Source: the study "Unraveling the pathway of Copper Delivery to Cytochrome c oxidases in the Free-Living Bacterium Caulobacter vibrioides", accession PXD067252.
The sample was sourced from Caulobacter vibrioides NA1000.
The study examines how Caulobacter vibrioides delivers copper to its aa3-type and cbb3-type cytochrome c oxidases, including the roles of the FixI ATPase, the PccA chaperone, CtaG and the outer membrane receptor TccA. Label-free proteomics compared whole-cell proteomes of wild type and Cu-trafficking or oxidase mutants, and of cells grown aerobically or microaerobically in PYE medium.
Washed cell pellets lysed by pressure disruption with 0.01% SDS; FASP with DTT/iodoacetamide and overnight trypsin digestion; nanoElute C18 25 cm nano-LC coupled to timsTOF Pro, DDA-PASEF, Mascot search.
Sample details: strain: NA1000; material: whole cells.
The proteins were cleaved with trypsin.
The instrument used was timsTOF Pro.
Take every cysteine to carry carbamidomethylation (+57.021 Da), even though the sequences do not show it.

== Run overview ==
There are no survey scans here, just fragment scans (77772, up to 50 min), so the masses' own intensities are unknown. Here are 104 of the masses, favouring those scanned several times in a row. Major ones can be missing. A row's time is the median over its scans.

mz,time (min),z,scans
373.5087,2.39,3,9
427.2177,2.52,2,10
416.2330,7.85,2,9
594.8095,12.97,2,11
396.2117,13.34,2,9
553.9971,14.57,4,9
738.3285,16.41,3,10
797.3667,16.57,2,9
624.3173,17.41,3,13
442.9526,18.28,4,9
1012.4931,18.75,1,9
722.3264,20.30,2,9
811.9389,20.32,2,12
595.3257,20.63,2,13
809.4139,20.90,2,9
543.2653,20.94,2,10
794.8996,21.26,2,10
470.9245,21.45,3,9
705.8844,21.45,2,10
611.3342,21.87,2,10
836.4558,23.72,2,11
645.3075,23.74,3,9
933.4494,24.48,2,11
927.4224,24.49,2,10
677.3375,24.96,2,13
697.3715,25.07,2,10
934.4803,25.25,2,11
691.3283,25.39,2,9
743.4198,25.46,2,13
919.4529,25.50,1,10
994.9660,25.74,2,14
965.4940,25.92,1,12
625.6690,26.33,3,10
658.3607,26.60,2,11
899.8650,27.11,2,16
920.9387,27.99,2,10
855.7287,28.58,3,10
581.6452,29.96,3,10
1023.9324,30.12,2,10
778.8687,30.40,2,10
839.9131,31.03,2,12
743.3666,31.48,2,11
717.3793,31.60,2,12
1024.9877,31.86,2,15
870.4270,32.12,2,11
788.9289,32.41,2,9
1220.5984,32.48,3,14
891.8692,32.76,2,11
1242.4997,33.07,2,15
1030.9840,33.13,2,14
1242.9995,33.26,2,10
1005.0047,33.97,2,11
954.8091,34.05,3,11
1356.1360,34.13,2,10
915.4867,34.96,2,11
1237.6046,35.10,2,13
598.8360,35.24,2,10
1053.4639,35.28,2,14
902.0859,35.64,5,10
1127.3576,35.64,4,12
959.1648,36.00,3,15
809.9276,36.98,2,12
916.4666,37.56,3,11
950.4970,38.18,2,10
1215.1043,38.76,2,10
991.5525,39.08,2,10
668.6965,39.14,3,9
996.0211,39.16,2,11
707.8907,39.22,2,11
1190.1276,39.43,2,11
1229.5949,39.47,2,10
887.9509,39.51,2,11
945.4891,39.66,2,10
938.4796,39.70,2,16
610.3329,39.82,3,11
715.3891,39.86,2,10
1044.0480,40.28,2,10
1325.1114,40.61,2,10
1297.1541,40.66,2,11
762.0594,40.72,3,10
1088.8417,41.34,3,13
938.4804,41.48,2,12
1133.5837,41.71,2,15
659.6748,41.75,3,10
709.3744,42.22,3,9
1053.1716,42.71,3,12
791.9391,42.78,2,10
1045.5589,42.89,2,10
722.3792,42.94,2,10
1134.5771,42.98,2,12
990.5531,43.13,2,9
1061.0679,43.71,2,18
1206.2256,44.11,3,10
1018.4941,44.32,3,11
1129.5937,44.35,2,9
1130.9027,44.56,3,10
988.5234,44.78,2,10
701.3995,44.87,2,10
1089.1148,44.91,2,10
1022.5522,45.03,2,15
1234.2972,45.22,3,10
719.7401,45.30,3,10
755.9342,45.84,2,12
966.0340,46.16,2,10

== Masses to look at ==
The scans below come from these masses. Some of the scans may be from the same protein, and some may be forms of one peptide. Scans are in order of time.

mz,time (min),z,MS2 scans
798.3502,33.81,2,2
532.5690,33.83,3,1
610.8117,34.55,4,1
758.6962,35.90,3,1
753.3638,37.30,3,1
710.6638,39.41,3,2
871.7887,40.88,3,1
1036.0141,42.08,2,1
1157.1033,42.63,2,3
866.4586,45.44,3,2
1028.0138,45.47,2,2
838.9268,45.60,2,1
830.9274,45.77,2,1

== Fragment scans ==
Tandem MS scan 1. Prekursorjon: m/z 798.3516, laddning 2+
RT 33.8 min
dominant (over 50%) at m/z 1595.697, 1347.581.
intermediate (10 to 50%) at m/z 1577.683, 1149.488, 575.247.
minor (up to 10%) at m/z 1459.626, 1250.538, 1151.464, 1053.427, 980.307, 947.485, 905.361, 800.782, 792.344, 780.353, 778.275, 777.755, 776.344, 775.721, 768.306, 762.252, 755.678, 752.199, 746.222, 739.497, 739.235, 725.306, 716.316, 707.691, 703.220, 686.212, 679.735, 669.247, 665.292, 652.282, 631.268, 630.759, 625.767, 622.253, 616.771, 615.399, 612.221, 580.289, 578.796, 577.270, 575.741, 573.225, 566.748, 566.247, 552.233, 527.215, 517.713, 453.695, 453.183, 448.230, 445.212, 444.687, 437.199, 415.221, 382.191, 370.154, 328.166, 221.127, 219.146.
Peptide candidates:
  FTPTPFHTDDMMR 0.99
Peak assignments: 437.20 = y3+ +MMR | 552.23 = y4+ +D | 768.31 = y6+ +TD | 905.36 = y7+ +H | 453.18 = y7++ | 1149.49 = y9+ +PF | 575.25 = y9++ | 1250.54 = y10+ +T | 625.77 = y10++ | 1347.58 = y11+ +P | 517.71 = y8-H2O++ | 566.25 = y9-H2O++ | 616.77 = y10-H2O++ | 665.29 = y11-H2O++ | 716.32 = y12-NH3++ | 328.17 = b3-H2O+ | 221.13 = a2+ | 1595.70 = prec+ | 382.19 = internal PFH | 580.29 = internal PTPFH | 566.75 = y9-H2O++ isotope

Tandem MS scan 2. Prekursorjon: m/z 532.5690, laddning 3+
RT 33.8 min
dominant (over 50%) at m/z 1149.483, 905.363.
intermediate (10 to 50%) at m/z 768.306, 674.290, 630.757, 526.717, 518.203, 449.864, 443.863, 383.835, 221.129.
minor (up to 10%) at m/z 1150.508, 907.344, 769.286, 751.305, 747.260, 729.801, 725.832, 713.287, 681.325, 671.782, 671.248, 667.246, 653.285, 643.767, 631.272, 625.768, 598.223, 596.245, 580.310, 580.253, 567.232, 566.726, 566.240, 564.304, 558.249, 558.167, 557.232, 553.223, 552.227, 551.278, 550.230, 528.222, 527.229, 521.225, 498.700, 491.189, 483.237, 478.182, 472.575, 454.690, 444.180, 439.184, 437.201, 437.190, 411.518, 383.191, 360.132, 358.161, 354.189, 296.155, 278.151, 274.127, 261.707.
The same neutral mass as scan 1, in a different charge state and at about the same time. The peaks in common include that scan's y3+, y4+, y6+, y7+, y9+ and y10++.
Peptide candidates:
  FTPTPFHTDDMMR 0.99
Peak assignments: 437.20 = y3+ +MMR | 552.23 = y4+ +D | 667.25 = y5+ +D | 768.31 = y6+ +T | 905.36 = y7+ +H | 526.72 = y8++ +F | 1149.48 = y9+ +P | 625.77 = y10++ +T | 674.29 = y11++ +P | 449.86 = y11+++ | 580.25 = b10++ | 444.18 = y7-H2O++ | 518.20 = y8-NH3++ | 566.24 = y9-H2O++ | 566.73 = y9-NH3++ | 221.13 = a2+ | 483.24 = internal TPFH | 713.29 = internal PFHTDD

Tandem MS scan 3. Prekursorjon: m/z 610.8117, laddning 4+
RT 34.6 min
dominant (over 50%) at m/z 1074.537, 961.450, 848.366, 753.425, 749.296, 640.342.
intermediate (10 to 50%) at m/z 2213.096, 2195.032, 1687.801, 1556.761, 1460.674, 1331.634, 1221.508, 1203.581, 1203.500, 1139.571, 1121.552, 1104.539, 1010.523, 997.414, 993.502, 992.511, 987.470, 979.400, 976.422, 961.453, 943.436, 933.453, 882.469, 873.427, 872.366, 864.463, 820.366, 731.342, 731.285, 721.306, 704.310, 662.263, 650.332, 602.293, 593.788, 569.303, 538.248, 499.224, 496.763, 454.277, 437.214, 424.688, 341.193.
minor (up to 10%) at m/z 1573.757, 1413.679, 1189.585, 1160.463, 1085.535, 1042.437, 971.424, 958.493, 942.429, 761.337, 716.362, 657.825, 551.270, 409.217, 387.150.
Peptide candidates:
  NISGTNHDHVLLEQELADLHGK 0.99
Peak assignments: 341.19 = y3+ +HGK | 454.28 = y4+ +L | 569.30 = y5+ +D | 640.34 = y6+ +A | 753.43 = y7+ +L | 882.47 = y8+ +E | 1010.52 = y9+ +Q | 1139.57 = y10+ +E | 2213.10 = y20+ | 976.42 = b9+ | 538.25 = b10++ +V | 1687.80 = b15+ | 864.46 = y8-H2O+ | 992.51 = y9-H2O+ | 993.50 = y9-NH3+ | 496.76 = y9-H2O++ | 1121.55 = y10-H2O+ | 1413.68 = b13-NH3+ | 387.15 = internal EQE | 437.21 = internal ADLH

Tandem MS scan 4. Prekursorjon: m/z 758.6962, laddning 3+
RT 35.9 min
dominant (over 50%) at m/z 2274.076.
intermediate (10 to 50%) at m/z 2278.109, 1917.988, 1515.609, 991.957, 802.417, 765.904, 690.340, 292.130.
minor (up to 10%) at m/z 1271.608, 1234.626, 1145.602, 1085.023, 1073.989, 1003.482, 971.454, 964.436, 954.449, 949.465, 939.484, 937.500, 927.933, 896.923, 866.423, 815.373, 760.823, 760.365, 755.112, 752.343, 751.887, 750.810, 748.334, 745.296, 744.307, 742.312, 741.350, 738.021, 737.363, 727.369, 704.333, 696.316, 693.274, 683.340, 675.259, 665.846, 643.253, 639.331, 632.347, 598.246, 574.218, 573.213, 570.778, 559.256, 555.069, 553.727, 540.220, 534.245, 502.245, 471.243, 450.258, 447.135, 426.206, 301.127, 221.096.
Peptide candidates:
  KYGAMTYLDEVHAVGM[+15.9949]YGPR 0.90
Peak assignments: 696.32 = y6+ | 866.42 = y8+ +AV | 1003.48 = y9+ +H | 502.25 = y9++ | 927.93 = y16++ | 991.96 = y18++ +GA | 815.37 = b7+ | 1271.61 = b11+ | 939.48 = y9-CH4SO+ | 954.45 = y17-H2O++ | 534.25 = b5-NH3+ | 964.44 = b17-H2O++ | 737.36 = prec-CH4SO+++ | 2274.08 = prec+

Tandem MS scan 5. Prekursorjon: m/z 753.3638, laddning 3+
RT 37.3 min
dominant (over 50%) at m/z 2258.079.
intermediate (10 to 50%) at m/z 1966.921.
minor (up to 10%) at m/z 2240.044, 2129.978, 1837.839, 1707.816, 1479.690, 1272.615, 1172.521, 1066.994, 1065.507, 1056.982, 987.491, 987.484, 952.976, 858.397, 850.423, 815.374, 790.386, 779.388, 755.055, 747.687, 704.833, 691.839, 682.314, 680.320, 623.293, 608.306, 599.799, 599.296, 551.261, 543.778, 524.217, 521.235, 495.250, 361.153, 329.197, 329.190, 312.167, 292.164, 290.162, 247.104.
Compared with scan 4, the neutral mass is about 16.00 Da lighter. Recurring here: that scan's b7+. Moved by the same mass: scan 4's y6+ to 680.32, y8+ to 850.42, y9+ to 987.48.
Peptide candidates:
  KYGAMTYLDEVHAVGMYGPR 0.99
Peak assignments: 329.19 = y3+ +GPR | 623.29 = y5+ +MY | 680.32 = y6+ +G | 779.39 = y7+ +V | 850.42 = y8+ +A | 987.48 = y9+ +H | 543.78 = y10++ +V | 608.31 = y11++ +E | 1707.82 = y15+ | 1966.92 = y18+ +GAM | 2129.98 = y19+ +Y | 1065.51 = y19++ | 292.16 = b2+ +KY | 551.26 = b5+ +GAM | 815.37 = b7+ +TY | 1172.52 = b10+ +LDE | 704.83 = b12++ +VH | 1479.69 = b13+ +A | 312.17 = y3-NH3+ | 599.30 = y11-H2O++ | 599.80 = y11-NH3++ | 1056.98 = y19-NH3++ | 747.69 = prec-NH3+++ | 2258.08 = prec+ | 361.15 = internal GAMT

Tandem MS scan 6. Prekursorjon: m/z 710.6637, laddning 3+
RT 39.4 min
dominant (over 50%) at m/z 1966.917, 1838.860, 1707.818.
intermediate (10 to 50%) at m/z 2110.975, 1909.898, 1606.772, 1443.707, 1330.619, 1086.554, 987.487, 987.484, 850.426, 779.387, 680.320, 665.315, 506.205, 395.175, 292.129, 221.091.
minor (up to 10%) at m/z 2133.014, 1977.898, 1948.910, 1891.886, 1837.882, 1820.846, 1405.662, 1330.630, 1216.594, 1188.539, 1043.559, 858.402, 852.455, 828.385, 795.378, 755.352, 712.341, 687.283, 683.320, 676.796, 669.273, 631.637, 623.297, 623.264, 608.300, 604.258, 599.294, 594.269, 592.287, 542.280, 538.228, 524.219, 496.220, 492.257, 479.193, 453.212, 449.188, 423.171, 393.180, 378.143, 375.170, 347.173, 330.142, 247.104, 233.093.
Relative to scan 5, the neutral mass is about 128.10 Da lighter. Shared peaks include scan 5's y5+, y6+, y7+, y8+, y9+, y11++, y15+ and y18+. Moved by the same mass: scan 5's b5+ to 423.17 (b4+ here), b7+ to 687.28 (b6+ here).
Peptide candidates:
  YGAMTYLDEVHAVGMYGPR 0.99
Peak assignments: 492.26 = y4+ | 623.30 = y5+ +M | 680.32 = y6+ +G | 779.39 = y7+ +V | 850.43 = y8+ +A | 987.48 = y9+ +H | 1086.55 = y10+ +V | 608.30 = y11++ +E | 1330.62 = y12+ +D | 1443.71 = y13+ +L | 1606.77 = y14+ +Y | 1707.82 = y15+ +T | 1838.86 = y16+ +M | 1909.90 = y17+ +A | 1966.92 = y18+ +G | 221.09 = b2+ +YG | 292.13 = b3+ +A | 423.17 = b4+ +M | 524.22 = b5+ +T | 687.28 = b6+ +Y | 599.29 = y11-H2O++ | 795.38 = y14-NH3++ | 1820.85 = y16-H2O+ | 1891.89 = y17-H2O+ | 1948.91 = y18-H2O+ | 506.21 = b5-H2O+ | 669.27 = b6-H2O+ | 395.18 = a4+ | 496.22 = a5+ | 449.19 = internal MYGP

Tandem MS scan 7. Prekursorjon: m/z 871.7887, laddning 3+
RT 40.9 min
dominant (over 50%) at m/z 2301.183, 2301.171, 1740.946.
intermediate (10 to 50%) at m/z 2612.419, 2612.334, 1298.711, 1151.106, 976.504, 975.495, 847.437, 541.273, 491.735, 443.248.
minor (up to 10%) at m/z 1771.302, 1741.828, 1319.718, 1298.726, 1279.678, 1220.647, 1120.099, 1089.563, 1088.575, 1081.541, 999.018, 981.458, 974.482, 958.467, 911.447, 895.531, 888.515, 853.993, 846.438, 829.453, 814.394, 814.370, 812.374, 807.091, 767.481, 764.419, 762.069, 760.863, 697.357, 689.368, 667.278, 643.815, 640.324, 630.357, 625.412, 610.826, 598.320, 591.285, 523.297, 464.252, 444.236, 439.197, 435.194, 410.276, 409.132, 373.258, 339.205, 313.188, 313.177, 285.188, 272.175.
Peptide candidates:
  AAGLPVM[+15.9949]DSVSHIVPVLVGDPVHCK 0.90
Peak assignments: 640.32 = y5+ | 812.37 = y7+ +GD | 911.45 = y8+ +V | 1220.65 = y11+ +PVL | 610.83 = y11++ | 1319.72 = y12+ +V | 2301.17 = y21+ | 313.19 = b4+ | 591.29 = b12++ | 697.36 = b14++ +IV | 339.21 = internal AGLP
Apparently also in the isolation window: LTIDPLLQSEGAEVVR [z=2] - 373.26 = y3+ | 443.25 = b4+ | 630.36 = y6+ | 846.44 = y8+

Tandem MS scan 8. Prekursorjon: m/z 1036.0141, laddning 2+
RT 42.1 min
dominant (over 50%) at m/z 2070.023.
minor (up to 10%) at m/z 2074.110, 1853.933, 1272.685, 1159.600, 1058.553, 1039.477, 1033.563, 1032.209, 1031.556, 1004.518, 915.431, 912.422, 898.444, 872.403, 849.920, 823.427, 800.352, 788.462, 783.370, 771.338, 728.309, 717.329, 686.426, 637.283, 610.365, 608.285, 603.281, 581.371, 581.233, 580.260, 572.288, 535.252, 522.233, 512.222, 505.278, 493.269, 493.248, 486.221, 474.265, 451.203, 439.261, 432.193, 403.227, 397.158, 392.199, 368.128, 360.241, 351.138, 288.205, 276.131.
Peptide candidates:
  AFGVM[+15.9949]GGYITGDAEVIDAIR 0.90
Peak assignments: 288.21 = y2+ +IR | 474.27 = y4+ +DA | 686.43 = y6+ +VI | 1058.55 = y10+ | 1159.60 = y11+ +T | 1272.69 = y12+ +I | 898.44 = y17++ | 276.13 = b3+ +AFG | 522.23 = b5+ +VM[+15.9949] | 912.42 = b9+

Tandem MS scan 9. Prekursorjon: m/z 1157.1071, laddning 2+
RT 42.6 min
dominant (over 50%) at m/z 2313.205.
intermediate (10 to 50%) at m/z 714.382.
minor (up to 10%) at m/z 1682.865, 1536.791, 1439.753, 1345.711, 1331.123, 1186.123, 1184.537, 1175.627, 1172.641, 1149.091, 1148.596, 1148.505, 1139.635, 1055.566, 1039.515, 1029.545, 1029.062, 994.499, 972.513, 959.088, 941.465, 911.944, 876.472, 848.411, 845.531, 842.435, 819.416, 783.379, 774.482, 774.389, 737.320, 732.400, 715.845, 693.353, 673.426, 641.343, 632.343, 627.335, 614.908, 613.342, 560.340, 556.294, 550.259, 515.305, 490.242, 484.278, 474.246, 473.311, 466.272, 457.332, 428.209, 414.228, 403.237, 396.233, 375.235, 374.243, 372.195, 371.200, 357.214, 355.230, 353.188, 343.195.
Peptide candidates:
  EAGLLFTSGYVSNEATLSVVQK 0.99
Peak assignments: 374.24 = y3+ +VQK | 473.31 = y4+ +V | 560.34 = y5+ +S | 673.43 = y6+ +L | 774.48 = y7+ +T | 1175.63 = y11+ | 1682.87 = y16+ | 484.28 = b5+ | 732.40 = b7+ +FT | 819.42 = b8+ +S | 1039.52 = b10+ +GY | 357.21 = y3-NH3+ | 353.19 = b4-H2O+ | 466.27 = b5-H2O+ | 613.34 = b6-H2O+ | 714.38 = b7-H2O+ | 1148.60 = prec-NH3++ | 2313.21 = prec+

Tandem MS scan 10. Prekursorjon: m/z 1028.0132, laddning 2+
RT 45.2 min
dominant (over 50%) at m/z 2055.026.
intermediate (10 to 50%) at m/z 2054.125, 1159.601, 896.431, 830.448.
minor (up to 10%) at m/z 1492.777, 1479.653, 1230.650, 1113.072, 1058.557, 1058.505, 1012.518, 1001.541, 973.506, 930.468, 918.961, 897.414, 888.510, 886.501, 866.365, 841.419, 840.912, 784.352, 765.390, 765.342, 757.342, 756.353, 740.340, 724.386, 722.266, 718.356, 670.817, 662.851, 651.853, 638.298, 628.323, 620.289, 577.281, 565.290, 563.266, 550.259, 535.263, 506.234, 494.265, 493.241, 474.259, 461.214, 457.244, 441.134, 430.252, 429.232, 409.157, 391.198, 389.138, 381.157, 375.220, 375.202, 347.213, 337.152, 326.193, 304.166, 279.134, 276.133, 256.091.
Relative to scan 8, this peptide measures about 16.00 Da lighter. Shared peaks include scan 8's b3+, y4+, y10+ and y11+. Shifted by that mass: scan 8's b5+ to 506.23, b9+ to 896.43.
Peptide candidates:
  AFGVMGGYITGDAEVIDAIR 0.99
Peak assignments: 474.26 = y4+ | 886.50 = y8+ | 1001.54 = y9+ +D | 1058.56 = y10+ +G | 1159.60 = y11+ +T | 1492.78 = y14+ +GYI | 840.91 = y16++ +MG | 918.96 = y18++ +GV | 276.13 = b3+ +AFG | 375.20 = b4+ +V | 506.23 = b5+ +M | 563.27 = b6+ +G | 620.29 = b7+ +G | 896.43 = b9+ +YI | 457.24 = y4-NH3+ | 628.32 = y12-NH3++ | 765.34 = b8-H2O+ | 2055.03 = prec+ | 304.17 = internal FGV | 391.20 = internal GGYI | 409.16 = internal MGGY

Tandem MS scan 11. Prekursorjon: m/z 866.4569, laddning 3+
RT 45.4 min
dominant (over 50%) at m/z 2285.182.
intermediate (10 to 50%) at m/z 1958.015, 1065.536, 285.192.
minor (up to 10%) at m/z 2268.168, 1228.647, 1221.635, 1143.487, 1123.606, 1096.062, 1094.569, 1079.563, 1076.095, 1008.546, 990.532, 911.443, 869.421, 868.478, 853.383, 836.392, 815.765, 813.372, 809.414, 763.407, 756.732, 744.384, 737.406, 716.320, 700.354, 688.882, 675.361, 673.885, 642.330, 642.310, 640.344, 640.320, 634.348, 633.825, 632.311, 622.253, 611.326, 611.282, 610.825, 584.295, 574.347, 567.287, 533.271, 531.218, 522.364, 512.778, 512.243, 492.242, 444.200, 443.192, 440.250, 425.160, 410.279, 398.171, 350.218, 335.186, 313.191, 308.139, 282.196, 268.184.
Compared with scan 7, this peptide measures about 16.00 Da lighter. The peaks in common include scan 7's b4+, y5+, y8+ and y11++. Moved by the same mass: that scan's y21+ to 2285.18.
Peptide candidates:
  AAGLPVMDSVSHIVPVLVGDPVHCK 0.90
Peak assignments: 444.20 = y3+ +HCK | 640.32 = y5+ +PV | 911.44 = y8+ +VGD | 1123.61 = y10+ +VL | 610.83 = y11++ +P | 1094.57 = y20++ | 2285.18 = y21+ +P | 313.19 = b4+ | 640.34 = b7+ +PVM | 1958.02 = b20+ | 398.17 = y7-NH3++ | 2268.17 = y21-NH3+ | 285.19 = a4+ | 350.22 = internal HIV | 443.19 = internal PVMD | 611.33 = y11++ isotope

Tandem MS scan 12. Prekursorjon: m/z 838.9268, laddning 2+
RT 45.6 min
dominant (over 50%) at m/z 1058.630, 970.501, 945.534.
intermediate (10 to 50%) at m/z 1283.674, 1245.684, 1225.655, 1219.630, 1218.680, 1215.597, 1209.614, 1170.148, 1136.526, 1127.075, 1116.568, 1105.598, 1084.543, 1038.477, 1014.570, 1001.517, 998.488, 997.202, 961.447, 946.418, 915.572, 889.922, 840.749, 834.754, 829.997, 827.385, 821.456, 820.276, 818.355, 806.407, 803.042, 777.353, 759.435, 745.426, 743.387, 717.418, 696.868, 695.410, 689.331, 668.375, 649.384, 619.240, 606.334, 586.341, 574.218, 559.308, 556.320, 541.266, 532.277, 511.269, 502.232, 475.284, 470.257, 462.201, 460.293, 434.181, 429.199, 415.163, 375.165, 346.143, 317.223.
Peptide candidates:
  DGLM[+15.9949]GEIDIIEGTLGK 0.90
Peak assignments: 317.22 = y3+ +LGK | 475.28 = y5+ +GT | 717.42 = y7+ +IE | 945.53 = y9+ +DI | 1058.63 = y10+ +I | 619.24 = b6+ | 415.16 = b4-H2O+

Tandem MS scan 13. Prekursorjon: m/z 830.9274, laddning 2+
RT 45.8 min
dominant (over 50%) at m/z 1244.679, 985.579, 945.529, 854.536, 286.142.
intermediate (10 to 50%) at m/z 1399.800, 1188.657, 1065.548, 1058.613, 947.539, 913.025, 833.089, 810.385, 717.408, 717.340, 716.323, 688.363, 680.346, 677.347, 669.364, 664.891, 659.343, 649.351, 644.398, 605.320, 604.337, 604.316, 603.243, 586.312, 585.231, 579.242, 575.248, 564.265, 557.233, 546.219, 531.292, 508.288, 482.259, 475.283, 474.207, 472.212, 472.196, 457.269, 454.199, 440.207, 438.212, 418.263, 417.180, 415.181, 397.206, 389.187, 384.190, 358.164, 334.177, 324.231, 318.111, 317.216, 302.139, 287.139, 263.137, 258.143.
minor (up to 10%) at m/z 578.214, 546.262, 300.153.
Against scan 12, the neutral mass is about 16.00 Da lighter. Recurring here: that scan's y3+, y5+, y7+, y9+ and y10+. Moved by the same mass: that scan's b6+ to 603.24.
Peptide candidates:
  DGLMGEIDIIEGTLGK 0.99
Peak assignments: 317.22 = y3+ +LGK | 418.26 = y4+ +T | 475.28 = y5+ +G | 604.34 = y6+ +E | 717.41 = y7+ +I | 945.53 = y9+ +DI | 1058.61 = y10+ +I | 1244.68 = y12+ +GE | 688.36 = y13++ +M | 286.14 = b3+ +DGL | 417.18 = b4+ +M | 474.21 = b5+ +G | 603.24 = b6+ +E | 716.32 = b7+ +I | 457.27 = y5-H2O+ | 586.31 = y6-H2O+ | 585.23 = b6-H2O+ | 258.14 = a3+ | 389.19 = a4+ | 575.25 = a6+ | 300.15 = internal GEI | 318.11 = internal MGE | 358.16 = internal EID | 415.18 = internal GEID
Apparently also in the isolation window: YVAETLMPLVLDLGK [z=2] - 263.14 = b2+ | 334.18 = b3+ | 564.27 = b5+ | 644.40 = y6+ | 677.35 = b6+ | 854.54 = y8+ | 985.58 = y9+

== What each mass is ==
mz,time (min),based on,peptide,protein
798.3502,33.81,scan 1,FTPTPFHTDDMMR,5-aminolevulinate synthase (A0A0H3C6H4)
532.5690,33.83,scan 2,FTPTPFHTDDMMR,5-aminolevulinate synthase (A0A0H3C6H4)
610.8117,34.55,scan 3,NISGTNHDHVLLEQELADLHGK,5-aminolevulinate synthase (A0A0H3C6H4)
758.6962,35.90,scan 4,KYGAMTYLDEVHAVGM[+15.9949]YGPR,5-aminolevulinate synthase (A0A0H3C6H4)
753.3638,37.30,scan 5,KYGAMTYLDEVHAVGMYGPR,5-aminolevulinate synthase (A0A0H3C6H4)
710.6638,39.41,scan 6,YGAMTYLDEVHAVGMYGPR,5-aminolevulinate synthase (A0A0H3C6H4)
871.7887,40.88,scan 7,AAGLPVM[+15.9949]DSVSHIVPVLVGDPVHCK,5-aminolevulinate synthase (A0A0H3C6H4)
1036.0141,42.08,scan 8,AFGVM[+15.9949]GGYITGDAEVIDAIR,5-aminolevulinate synthase (A0A0H3C6H4)
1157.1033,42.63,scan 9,EAGLLFTSGYVSNEATLSVVQK,5-aminolevulinate synthase (A0A0H3C6H4)
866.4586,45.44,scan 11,AAGLPVMDSVSHIVPVLVGDPVHCK,5-aminolevulinate synthase (A0A0H3C6H4)
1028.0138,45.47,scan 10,AFGVMGGYITGDAEVIDAIR,5-aminolevulinate synthase (A0A0H3C6H4)
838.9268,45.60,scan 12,DGLM[+15.9949]GEIDIIEGTLGK,5-aminolevulinate synthase (A0A0H3C6H4)
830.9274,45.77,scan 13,DGLMGEIDIIEGTLGK,5-aminolevulinate synthase (A0A0H3C6H4)

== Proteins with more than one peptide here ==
- Scans 1, 2, 3, 4, 5, 6, 7, 8, 9, 10, 11, 12 and 13: 8 peptides of 5-aminolevulinate synthase (CCNA_01417, A0A0H3C6H4). These scans cover residues 85-128, 206-225, 233-268, 318-342 and 373-385 of its 408 residues.